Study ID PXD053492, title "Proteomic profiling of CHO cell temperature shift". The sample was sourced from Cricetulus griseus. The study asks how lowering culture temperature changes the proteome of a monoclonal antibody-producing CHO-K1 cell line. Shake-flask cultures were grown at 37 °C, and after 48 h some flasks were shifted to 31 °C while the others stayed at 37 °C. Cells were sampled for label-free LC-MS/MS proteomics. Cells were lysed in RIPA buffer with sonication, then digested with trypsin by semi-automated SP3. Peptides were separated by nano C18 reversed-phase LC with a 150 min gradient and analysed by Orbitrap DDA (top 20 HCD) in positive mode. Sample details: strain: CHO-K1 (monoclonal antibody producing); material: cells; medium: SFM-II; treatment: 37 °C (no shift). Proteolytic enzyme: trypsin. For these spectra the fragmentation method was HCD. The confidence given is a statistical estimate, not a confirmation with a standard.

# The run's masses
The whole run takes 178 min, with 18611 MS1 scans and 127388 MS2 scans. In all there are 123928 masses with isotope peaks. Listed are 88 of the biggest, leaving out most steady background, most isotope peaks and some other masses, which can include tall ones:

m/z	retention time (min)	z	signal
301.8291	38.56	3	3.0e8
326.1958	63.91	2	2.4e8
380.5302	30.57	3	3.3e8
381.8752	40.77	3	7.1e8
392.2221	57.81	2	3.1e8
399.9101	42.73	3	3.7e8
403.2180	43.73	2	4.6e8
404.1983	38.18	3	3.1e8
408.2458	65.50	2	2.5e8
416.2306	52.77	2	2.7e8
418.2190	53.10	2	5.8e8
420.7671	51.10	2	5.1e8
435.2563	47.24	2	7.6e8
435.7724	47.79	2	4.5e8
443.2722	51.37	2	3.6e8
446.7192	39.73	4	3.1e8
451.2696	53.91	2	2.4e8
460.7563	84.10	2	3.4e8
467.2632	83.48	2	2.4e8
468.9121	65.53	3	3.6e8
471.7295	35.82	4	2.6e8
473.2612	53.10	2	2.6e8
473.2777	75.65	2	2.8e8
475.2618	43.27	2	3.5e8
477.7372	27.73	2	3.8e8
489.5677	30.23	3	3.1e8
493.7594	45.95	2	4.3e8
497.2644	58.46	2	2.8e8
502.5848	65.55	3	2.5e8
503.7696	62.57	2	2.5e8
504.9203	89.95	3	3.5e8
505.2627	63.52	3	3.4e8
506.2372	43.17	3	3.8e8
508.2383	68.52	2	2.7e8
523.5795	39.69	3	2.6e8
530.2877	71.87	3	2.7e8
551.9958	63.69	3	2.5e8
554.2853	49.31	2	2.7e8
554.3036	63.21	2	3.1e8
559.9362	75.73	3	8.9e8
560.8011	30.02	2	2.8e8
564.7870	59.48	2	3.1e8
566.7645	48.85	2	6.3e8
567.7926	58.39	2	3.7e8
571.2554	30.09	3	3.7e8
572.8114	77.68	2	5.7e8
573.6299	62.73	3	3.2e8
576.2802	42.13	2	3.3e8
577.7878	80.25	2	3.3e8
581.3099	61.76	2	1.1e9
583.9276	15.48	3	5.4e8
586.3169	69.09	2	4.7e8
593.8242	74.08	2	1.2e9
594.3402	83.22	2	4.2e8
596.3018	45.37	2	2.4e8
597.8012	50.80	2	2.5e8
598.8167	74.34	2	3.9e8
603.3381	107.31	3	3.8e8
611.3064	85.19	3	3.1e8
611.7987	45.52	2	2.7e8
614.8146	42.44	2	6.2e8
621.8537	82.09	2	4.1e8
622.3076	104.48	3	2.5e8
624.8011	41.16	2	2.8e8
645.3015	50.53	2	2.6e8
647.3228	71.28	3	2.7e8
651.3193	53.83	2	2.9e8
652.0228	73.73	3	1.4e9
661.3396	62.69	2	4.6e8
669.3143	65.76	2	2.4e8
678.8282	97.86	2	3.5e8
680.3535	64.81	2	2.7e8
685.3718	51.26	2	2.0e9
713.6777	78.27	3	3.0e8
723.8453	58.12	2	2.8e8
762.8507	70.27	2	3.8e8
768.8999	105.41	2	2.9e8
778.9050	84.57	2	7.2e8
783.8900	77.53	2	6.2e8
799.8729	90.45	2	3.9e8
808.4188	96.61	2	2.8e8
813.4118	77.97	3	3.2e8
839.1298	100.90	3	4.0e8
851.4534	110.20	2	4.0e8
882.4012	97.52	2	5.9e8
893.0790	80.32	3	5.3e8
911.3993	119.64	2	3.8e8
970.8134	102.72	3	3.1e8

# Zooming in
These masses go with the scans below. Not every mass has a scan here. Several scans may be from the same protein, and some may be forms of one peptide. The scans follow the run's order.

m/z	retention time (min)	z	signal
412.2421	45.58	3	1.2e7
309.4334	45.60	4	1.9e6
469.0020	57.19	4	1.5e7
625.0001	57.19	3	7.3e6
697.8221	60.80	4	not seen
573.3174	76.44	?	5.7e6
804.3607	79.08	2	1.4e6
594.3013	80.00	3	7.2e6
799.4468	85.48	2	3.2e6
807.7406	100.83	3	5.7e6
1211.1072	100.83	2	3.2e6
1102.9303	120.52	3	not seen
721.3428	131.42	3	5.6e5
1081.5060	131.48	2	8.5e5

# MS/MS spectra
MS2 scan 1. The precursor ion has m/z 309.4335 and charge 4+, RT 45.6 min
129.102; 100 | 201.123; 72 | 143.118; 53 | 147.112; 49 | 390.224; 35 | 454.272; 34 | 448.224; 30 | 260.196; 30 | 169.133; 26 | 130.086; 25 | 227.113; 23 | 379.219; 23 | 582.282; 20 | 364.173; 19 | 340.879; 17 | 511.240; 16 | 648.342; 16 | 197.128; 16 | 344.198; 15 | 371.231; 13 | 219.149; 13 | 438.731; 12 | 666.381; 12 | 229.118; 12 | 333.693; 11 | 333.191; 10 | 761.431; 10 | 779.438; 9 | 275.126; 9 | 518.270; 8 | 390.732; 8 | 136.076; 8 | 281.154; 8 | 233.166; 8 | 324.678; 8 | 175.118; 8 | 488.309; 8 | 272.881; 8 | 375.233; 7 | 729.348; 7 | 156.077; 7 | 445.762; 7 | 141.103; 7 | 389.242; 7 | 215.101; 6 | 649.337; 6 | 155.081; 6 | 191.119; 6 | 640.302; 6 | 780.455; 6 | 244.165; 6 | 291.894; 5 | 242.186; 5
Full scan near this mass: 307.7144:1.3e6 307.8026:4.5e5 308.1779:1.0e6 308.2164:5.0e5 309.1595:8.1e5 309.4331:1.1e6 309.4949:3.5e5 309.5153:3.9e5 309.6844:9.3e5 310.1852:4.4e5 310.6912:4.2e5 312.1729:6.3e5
What each peak is:
- 147.112: y(1) +K
- 260.196: y(2) +L
- 389.242: y(3) +E
- 488.309: y(4) +V
- 779.438: y(7) +GPH
- 390.224: y(7)^2
- 454.272: y(8)^2 +K
- 340.879: y(9)^3 +L
- 379.219: y(10)^3 +D
- 215.101: b(2) +VD
- 129.102: y(1)-18
- 130.086: y(1)-17
- 242.186: y(2)-18
- 371.231: y(3)-18
- 761.431: y(7)-18
- 445.762: y(8)-17^2
Possible identities:
1. VDLKGPHVELK - 99%
Protein: Protein AHNAK2 isoform X2 (Ahnak2, A0A9J7FZR3)

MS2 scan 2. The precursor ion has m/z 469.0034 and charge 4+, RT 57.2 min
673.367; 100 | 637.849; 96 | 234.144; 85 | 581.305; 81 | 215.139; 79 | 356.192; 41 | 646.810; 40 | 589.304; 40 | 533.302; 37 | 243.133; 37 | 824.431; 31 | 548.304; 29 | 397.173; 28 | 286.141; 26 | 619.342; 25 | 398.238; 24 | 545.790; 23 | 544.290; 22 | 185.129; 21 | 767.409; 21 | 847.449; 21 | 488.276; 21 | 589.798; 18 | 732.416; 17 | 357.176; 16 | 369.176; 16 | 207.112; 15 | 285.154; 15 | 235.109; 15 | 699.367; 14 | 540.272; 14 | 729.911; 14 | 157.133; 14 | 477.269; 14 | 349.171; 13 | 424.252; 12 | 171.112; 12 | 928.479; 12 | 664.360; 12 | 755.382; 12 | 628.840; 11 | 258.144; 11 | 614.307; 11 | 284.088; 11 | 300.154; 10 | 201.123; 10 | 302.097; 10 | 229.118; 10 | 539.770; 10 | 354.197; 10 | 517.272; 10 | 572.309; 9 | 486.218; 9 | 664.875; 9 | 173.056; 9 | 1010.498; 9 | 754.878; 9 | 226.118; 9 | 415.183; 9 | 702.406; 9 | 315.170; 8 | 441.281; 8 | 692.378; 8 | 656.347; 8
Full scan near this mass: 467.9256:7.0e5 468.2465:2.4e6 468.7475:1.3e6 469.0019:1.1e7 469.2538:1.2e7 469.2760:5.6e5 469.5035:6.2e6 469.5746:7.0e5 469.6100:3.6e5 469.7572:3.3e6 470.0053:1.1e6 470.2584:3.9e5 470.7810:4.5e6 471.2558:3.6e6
What each peak is:
- 234.144: y(2) +SK
- 349.171: y(3) +D
- 477.269: y(4) +K
- 548.304: y(5) +A
- 619.342: y(6) +A
- 732.416: y(7) +L
- 847.449: y(8) +D
- 488.276: y(9)^2 +K
- 545.790: y(10)^2 +D
- 581.305: y(11)^2 +A
- 637.849: y(12)^2 +L
- 673.367: y(13)^2 +A
- 729.911: y(14)^2 +L
- 544.290: y(16)^3 +GD
- 243.133: b(2) +LE
- 300.154: b(3) +G
- 415.183: b(4) +D
- 572.309: y(11)-18^2
- 628.840: y(12)-18^2
- 664.360: y(13)-18^2
- 397.173: b(4)-18
- 215.139: a(2)
- 157.133: int(LA-28)
- 173.056: int(GD)
- 185.129: int(LA)
- 201.123: int(DL-28)
- 229.118: int(DL)
- 284.088: int(EGD-18)
- 286.141: int(GDL)
- 302.097: int(EGD)
- 357.176: int(GDLA)
Possible identities:
1. LEGDLALADKDLAAKDSK - 99%
Protein: Protein AHNAK2 isoform X2 (Ahnak2, A0A9J7FZR3)

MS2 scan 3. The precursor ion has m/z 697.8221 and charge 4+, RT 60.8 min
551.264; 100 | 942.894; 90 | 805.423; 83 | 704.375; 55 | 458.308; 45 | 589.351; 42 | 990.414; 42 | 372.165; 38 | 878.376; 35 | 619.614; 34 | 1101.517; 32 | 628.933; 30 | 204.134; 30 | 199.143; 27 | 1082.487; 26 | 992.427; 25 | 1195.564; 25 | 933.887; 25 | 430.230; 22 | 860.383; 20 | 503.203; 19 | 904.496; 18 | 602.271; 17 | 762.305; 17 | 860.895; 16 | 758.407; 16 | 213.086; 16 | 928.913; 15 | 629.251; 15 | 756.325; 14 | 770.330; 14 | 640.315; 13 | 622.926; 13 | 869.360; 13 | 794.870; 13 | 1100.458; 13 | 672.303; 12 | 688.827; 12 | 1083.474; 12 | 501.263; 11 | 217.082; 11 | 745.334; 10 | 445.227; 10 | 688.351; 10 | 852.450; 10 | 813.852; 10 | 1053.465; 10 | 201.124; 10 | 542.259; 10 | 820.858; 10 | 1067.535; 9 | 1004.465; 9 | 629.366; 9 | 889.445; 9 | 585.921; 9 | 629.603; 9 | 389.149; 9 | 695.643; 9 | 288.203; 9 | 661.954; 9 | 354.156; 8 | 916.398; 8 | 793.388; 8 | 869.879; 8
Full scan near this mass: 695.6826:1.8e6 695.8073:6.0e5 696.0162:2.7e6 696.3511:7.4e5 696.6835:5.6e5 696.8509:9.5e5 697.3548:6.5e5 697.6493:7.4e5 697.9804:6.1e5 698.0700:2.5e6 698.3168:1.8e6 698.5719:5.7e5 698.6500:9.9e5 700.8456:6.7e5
What each peak is:
- 288.203: y(2) +IR
- 458.308: y(4) +GL
- 589.351: y(5) +M
- 704.375: y(6) +D
- 805.423: y(7) +T
- 904.496: y(8) +V
- 916.398: b(8)
- 1053.465: b(9) +H
- 770.330: b(14)^2
- 813.852: b(15)^2 +S
- 878.376: b(16)^2 +E
- 585.921: b(16)^3
- 942.894: b(17)^2 +E
- 628.933: b(17)^3
- 992.427: b(18)^2 +V
- 661.954: b(18)^3
- 695.643: b(19)^3 +T
- 1100.458: b(20)^2 +D
- 869.360: b(16)-18^2
- 933.887: b(17)-18^2
- 217.082: a(2)
- 201.124: int(VT)
Possible identities:
1. EDIGRDTEHKEGGDSEEVTDMGLIR - 90%
Protein: Protein AHNAK2 isoform X2 (Ahnak2, A0A9J7FZR3)

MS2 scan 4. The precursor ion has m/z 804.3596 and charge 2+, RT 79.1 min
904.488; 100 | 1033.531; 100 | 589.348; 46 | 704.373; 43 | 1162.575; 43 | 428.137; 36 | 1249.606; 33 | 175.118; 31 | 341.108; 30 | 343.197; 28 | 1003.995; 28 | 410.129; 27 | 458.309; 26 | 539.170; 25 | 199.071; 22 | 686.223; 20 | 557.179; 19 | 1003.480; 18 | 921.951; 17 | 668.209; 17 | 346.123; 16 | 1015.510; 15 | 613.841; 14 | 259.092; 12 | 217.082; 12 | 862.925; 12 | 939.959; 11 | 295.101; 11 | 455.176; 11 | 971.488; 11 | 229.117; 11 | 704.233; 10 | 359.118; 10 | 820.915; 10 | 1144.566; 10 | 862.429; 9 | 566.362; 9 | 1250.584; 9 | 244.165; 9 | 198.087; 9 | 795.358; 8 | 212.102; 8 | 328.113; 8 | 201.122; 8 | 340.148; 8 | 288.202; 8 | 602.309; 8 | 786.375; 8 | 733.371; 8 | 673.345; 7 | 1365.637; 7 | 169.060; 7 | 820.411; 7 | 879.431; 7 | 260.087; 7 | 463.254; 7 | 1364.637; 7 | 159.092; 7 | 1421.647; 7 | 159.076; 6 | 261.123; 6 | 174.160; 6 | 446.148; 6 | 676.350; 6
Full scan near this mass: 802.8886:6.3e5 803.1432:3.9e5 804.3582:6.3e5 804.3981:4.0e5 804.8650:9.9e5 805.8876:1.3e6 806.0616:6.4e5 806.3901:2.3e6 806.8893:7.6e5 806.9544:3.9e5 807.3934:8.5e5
Against scan 3, the neutral mass is about 1180.55 Da lighter. Recurring here: scan 3's y(2), y(4), y(5), y(6) and y(8).
What each peak is:
- 175.118: y(1) +R
- 288.202: y(2) +I
- 458.309: y(4) +GL
- 589.348: y(5) +M
- 704.373: y(6) +D
- 904.488: y(8) +VT
- 1033.531: y(9) +E
- 1162.575: y(10) +E
- 1249.606: y(11) +S
- 1364.637: y(12) +D
- 1421.647: y(13) +G
- 359.118: b(4)
- 446.148: b(5) +S
- 704.233: b(7) +EE
- 1015.510: y(9)-18
- 1144.566: y(10)-18
- 169.060: b(2)-18
- 341.108: b(4)-18
- 428.137: b(5)-18
- 557.179: b(6)-18
- 686.223: b(7)-18
- 159.076: a(2)
- 795.358: precursor-18^2
- 199.071: int(SE-18)
- 201.122: int(VT)
- 217.082: int(SE)
- 229.117: int(EV)
- 259.092: int(EE)
- 260.087: int(GDS)
- 328.113: int(SEE-18)
- 346.123: int(SEE)
- 1365.637: y(12) iso1
Possible identities:
1. EGGDSEEVTDMGLIR - 99%
Protein: Protein AHNAK2 isoform X2 (Ahnak2, A0A9J7FZR3)

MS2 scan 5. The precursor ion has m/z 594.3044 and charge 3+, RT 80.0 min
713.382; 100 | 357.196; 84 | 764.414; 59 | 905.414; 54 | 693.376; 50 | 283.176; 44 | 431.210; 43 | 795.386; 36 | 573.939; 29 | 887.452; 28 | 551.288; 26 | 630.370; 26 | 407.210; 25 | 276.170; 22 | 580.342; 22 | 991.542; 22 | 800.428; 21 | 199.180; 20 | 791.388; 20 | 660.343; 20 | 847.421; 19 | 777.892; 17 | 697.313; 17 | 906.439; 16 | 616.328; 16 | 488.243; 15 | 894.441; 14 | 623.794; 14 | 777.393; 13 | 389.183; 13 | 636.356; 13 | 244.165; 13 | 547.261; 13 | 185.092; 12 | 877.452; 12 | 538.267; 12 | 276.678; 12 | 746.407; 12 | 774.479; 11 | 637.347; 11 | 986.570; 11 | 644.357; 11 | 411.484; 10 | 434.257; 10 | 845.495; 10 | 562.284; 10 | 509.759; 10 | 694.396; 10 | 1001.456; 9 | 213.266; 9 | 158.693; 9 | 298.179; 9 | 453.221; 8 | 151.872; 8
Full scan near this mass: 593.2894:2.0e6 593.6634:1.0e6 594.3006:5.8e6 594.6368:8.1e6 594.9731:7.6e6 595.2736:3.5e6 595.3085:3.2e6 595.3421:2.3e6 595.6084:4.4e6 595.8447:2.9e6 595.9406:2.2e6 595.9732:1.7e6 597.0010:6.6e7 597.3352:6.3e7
What each peak is:
- 431.210: y(4)
- 616.328: y(6) +GK
- 713.382: y(7) +P
- 357.196: y(7)^2
- 800.428: y(8) +S
- 887.452: y(9) +S
- 276.170: b(2) +FK
- 407.210: b(3) +M
- 795.386: b(7)
- 894.441: b(8) +V
- 283.176: int(PGK)
- 389.183: int(PSFG)
- 580.342: int(PGKPTV)
Possible identities:
1. FKMPSFGVSSPGKPTVD - 99%
Protein: Protein AHNAK2 isoform X2 (Ahnak2, A0A9J7FZR3)

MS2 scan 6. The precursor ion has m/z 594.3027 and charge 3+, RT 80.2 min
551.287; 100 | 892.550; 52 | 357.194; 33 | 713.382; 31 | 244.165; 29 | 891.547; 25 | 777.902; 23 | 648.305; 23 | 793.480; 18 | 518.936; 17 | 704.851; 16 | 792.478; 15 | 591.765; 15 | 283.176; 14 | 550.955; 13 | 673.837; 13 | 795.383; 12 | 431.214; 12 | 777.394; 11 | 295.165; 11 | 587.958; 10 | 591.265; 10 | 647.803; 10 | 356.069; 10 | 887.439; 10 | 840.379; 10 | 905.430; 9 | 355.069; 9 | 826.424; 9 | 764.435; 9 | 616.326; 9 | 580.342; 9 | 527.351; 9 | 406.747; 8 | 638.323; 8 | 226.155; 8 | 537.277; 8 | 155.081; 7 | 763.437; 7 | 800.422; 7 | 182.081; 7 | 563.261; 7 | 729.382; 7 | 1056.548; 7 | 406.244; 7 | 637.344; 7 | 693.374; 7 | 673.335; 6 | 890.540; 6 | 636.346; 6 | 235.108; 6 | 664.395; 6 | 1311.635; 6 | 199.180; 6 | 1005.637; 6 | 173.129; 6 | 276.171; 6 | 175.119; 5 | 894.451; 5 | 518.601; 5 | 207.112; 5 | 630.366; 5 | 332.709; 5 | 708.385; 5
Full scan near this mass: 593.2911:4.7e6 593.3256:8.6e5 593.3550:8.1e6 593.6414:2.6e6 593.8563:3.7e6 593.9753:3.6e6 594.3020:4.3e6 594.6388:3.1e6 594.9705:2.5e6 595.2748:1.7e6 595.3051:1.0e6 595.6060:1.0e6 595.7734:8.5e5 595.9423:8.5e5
Same precursor as scan 5 and at about the same time. The peaks in common include scan 5's b(7), b(8), y(4), y(6), y(7), y(7)^2, y(8) and y(9).
What each peak is:
- 431.214: y(4)
- 616.326: y(6) +GK
- 713.382: y(7) +P
- 357.194: y(7)^2
- 800.422: y(8) +S
- 887.439: y(9) +S
- 276.171: b(2) +FK
- 795.383: b(7)
- 894.451: b(8) +V
Possible identities:
1. FKMPSFGVSSPGKPTVD - 90%
Protein: Protein AHNAK2 isoform X2 (Ahnak2, A0A9J7FZR3)

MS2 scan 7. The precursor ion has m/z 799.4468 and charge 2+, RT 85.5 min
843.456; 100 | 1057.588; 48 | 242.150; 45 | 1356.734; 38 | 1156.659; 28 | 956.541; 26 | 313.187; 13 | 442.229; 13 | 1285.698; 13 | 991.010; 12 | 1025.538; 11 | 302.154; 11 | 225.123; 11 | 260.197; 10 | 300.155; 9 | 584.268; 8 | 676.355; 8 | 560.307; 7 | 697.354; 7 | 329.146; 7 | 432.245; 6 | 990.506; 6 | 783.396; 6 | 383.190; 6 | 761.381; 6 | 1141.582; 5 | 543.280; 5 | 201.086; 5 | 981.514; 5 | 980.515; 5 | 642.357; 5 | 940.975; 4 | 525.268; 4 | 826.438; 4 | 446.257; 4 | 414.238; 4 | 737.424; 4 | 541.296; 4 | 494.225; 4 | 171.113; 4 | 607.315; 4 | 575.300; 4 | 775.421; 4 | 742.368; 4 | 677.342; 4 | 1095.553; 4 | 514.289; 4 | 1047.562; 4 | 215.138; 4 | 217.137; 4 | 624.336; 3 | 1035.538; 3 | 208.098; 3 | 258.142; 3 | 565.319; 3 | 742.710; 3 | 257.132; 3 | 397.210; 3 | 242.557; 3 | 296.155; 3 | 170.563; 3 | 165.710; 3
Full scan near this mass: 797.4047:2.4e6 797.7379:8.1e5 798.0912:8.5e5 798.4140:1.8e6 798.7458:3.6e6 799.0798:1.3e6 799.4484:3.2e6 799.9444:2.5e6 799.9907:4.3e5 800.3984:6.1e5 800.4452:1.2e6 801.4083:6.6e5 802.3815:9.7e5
What each peak is:
- 260.197: y(2) +LK
- 432.245: y(4) +GD
- 560.307: y(5) +Q
- 843.456: y(8) +PSV
- 956.541: y(9) +L
- 1057.588: y(10) +T
- 1156.659: y(11) +V
- 1285.698: y(12) +E
- 1356.734: y(13) +A
- 242.150: b(2) +LQ
- 313.187: b(3) +A
- 442.229: b(4) +E
- 541.296: b(5) +V
- 414.238: y(4)-18
- 543.280: y(5)-17
- 225.123: b(2)-17
- 624.336: b(6)-18
- 737.424: b(7)-18
- 201.086: int(AE)
- 215.138: int(TL)
- 300.155: int(AEV)
- 329.146: int(QAE)
- 584.268: int(PSVQGD)
Possible identities:
1. LQAEVTLPSVQGDLK - 90%
Protein: Protein AHNAK2 isoform X2 (Ahnak2, A0A9J7FZR3)
Probable co-eluting peptide: LGMIVDKIDADKDGFVTEGELK (3+, m/z 798.41): b(2) 171.113, b(3) 302.154, y(4) 446.257, y(5) 575.300, y(6) 676.355, y(7) 775.421

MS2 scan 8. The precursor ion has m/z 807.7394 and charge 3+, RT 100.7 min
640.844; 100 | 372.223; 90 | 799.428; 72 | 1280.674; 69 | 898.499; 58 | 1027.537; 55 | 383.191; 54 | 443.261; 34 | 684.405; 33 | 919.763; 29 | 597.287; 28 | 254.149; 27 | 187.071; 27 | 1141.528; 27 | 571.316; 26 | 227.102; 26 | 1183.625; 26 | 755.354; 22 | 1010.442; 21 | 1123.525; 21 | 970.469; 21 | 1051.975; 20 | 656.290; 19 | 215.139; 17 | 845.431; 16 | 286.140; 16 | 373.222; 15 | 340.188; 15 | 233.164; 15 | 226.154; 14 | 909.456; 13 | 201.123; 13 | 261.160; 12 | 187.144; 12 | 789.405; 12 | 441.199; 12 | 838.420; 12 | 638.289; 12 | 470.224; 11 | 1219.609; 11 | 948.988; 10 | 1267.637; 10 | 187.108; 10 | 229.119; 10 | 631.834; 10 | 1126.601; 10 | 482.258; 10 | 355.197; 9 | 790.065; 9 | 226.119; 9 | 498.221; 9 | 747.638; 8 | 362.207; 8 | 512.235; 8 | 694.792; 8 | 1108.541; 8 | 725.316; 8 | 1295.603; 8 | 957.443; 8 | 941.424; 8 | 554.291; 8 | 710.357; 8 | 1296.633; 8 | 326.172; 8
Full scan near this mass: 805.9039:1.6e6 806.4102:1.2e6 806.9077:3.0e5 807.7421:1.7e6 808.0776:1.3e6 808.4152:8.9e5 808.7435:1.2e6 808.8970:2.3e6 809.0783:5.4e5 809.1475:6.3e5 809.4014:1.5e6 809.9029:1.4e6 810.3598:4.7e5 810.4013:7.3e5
What each peak is:
- 372.223: y(4)
- 443.261: y(5) +A
- 571.316: y(6) +Q
- 684.405: y(7) +I
- 799.428: y(8) +D
- 898.499: y(9) +V
- 1027.537: y(10) +E
- 1126.601: y(11) +V
- 1183.625: y(12) +G
- 1280.674: y(13) +P
- 640.844: y(13)^2
- 187.071: b(2) +GE
- 286.140: b(3) +V
- 656.290: b(7)
- 755.354: b(8) +V
- 941.424: b(10) +DA
- 1141.528: b(12) +SL
- 1295.603: b(14) +PG
- 201.123: y(2)-17
- 355.197: y(4)-17
- 554.291: y(6)-17
- 631.834: y(13)-18^2
- 638.289: b(7)-18
- 1010.442: b(11)-18
- 1123.525: b(12)-18
- 187.108: int(VS)
- 226.119: int(APG)
- 227.102: int(PE)
- 229.119: int(EV)
- 254.149: int(PGV)
- 326.172: int(PEV)
- 383.191: int(GPEV)
- 441.199: int(PEVD)
- 482.258: int(PGVEV)
- 512.235: int(PEVDA)
- 597.287: int(PGVEVD)
Possible identities:
1. GEVSGPEVDASLPGVEVDIQAPGAK - 99%
Protein: Protein AHNAK2 isoform X2 (Ahnak2, A0A9J7FZR3)

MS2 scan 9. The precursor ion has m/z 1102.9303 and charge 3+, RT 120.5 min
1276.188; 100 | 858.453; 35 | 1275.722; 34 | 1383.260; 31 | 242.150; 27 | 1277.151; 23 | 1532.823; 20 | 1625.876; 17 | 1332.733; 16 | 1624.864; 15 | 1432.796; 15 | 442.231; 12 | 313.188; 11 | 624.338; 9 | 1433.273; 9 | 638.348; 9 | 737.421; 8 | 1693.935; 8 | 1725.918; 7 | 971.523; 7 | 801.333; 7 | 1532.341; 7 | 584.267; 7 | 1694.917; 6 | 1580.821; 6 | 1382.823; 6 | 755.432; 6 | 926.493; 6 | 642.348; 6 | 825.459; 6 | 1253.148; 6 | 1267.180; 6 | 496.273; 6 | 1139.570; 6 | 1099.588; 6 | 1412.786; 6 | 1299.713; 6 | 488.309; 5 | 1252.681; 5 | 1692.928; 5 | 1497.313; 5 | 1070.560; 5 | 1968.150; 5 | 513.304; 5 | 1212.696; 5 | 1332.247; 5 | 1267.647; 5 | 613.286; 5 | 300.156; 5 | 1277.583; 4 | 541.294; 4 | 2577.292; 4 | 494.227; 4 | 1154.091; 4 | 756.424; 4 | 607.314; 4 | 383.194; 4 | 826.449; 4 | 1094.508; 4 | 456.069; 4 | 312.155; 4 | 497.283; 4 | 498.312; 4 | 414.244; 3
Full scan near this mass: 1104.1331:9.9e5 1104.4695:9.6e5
What each peak is:
- 488.309: y(4)
- 858.453: y(8)
- 971.523: y(9) +L
- 1099.588: y(10) +Q
- 1212.696: y(11) +I
- 1299.713: y(12) +S
- 1412.786: y(13) +L
- 1624.864: y(15) +PD
- 1725.918: y(16) +T
- 1276.188: y(24)^2
- 1332.733: y(25)^2 +L
- 1383.260: y(26)^2 +T
- 1432.796: y(27)^2 +V
- 1497.313: y(28)^2 +E
- 1532.823: y(29)^2 +A
- 242.150: b(2) +LQ
- 313.188: b(3) +A
- 442.231: b(4) +E
- 541.294: b(5) +V
- 642.348: b(6) +T
- 755.432: b(7) +L
- 1267.180: y(24)-18^2
- 1267.647: y(24)-17^2
- 624.338: b(6)-18
- 737.421: b(7)-18
- 513.304: a(5)
- 300.156: int(AEV)
- 613.286: int(PSADLE)
- 1625.876: y(15) iso1
Possible identities:
1. LQAEVTLPSVQ(deam)GDLKTPDLSIQLPSADLEVK via the M+1 peak - 90%
Protein: Protein AHNAK2 isoform X2 (Ahnak2, A0A9J7FZR3)

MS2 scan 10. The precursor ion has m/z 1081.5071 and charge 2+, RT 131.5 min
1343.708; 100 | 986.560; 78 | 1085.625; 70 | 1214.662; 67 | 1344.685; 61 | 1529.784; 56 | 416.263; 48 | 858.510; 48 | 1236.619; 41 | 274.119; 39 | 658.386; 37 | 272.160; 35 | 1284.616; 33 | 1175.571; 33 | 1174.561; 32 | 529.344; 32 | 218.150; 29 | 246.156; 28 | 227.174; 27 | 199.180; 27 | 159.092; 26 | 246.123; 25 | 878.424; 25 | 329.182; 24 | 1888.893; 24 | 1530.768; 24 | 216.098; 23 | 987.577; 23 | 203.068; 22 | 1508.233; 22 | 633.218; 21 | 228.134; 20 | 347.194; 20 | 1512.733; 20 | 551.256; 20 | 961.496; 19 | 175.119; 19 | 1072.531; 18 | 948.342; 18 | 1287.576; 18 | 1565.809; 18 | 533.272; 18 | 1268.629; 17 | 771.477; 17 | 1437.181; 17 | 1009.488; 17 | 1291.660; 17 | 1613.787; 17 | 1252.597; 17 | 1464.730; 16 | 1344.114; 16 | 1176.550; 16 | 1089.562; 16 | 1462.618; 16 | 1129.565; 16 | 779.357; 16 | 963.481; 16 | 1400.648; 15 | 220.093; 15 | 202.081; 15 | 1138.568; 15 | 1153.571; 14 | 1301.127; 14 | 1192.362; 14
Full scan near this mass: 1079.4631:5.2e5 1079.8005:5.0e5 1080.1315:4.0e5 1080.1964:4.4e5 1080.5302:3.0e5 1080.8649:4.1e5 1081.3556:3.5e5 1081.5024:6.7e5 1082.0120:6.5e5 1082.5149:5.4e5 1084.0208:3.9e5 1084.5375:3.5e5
What each peak is:
- 175.119: y(1) +R
- 246.156: y(2) +A
- 416.263: y(4) +GI
- 529.344: y(5) +I
- 658.386: y(6) +E
- 771.477: y(7) +L
- 858.510: y(8) +S
- 986.560: y(9) +Q
- 1085.625: y(10) +V
- 1214.662: y(11) +E
- 1343.708: y(12) +E
- 1529.784: y(13) +W
- 1888.893: y(16) +DDE
- 274.119: b(2) +SW
- 633.218: b(5) +DDE
- 948.342: b(7) +WE
- 878.424: y(15)-18^2
- 246.123: a(2)
- 216.098: int(QS)
- 228.134: int(VQ)
- 329.182: int(QSL)
- 159.092: Imm-W
Possible identities:
1. SWDDEWEEVQSLEIGIAR - 99%
Protein: Protein AHNAK2 isoform X2 (Ahnak2, A0A9J7FZR3)

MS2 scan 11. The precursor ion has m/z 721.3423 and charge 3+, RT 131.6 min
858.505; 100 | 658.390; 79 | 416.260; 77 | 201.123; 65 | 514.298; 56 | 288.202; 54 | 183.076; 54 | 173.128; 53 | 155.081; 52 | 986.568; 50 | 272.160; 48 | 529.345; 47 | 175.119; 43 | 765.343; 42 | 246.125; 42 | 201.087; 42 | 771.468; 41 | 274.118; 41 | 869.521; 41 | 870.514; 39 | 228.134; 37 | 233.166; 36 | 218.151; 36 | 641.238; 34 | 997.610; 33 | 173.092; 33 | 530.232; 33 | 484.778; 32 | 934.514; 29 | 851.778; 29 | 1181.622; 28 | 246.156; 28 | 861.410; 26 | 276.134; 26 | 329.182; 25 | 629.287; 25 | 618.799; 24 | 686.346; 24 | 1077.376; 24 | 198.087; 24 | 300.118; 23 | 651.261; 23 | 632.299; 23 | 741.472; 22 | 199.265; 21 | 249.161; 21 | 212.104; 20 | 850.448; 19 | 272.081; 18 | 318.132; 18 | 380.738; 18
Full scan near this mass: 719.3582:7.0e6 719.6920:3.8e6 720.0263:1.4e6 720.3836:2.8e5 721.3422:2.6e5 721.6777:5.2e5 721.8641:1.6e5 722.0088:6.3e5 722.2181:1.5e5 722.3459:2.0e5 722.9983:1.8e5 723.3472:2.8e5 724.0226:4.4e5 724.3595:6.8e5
Same neutral mass as scan 10, at another charge and at about the same time. Shared peaks include that scan's y(1), y(2), y(4), y(5), y(6), y(7), y(8) and y(9).
What each peak is:
- 175.119: y(1) +R
- 246.156: y(2) +A
- 416.260: y(4) +GI
- 529.345: y(5) +I
- 658.390: y(6) +E
- 771.468: y(7) +L
- 858.505: y(8) +S
- 986.568: y(9) +Q
- 274.118: b(2) +SW
- 1077.376: b(8)
- 484.778: y(9)-18^2
- 246.125: a(2)
- 329.182: int(QSL)
Possible identities:
1. SWDDEWEEVQSLEIGIAR - 90%
Protein: Protein AHNAK2 isoform X2 (Ahnak2, A0A9J7FZR3)

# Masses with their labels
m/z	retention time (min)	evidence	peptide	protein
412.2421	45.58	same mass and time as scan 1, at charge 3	VDLKGPHVELK	Ahnak2
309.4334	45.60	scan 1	VDLKGPHVELK	Ahnak2
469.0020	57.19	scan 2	LEGDLALADKDLAAKDSK	Ahnak2
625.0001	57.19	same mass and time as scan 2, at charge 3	LEGDLALADKDLAAKDSK	Ahnak2
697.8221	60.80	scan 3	EDIGRDTEHKEGGDSEEVTDMGLIR	Ahnak2
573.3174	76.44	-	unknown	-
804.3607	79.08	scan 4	EGGDSEEVTDMGLIR	Ahnak2
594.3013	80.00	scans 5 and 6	FKMPSFGVSSPGKPTVD	Ahnak2
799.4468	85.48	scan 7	LQAEVTLPSVQGDLK	Ahnak2
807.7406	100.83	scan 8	GEVSGPEVDASLPGVEVDIQAPGAK	Ahnak2
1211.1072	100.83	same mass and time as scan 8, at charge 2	GEVSGPEVDASLPGVEVDIQAPGAK	Ahnak2
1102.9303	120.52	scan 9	LQAEVTLPSVQ(deam)GDLKTPDLSIQLPSADLEVK via the M+1 peak	Ahnak2
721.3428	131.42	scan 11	SWDDEWEEVQSLEIGIAR	Ahnak2
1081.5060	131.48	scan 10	SWDDEWEEVQSLEIGIAR	Ahnak2

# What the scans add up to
- Scans 1, 2, 3, 4, 5, 6, 7, 8, 9, 10 and 11: 9 peptides of Protein AHNAK2 isoform X2 (Ahnak2, A0A9J7FZR3). These scans cover residues 427-444, 516-540, 730-740, 751-793, 799-815 and 825-855 of its 6223 residues.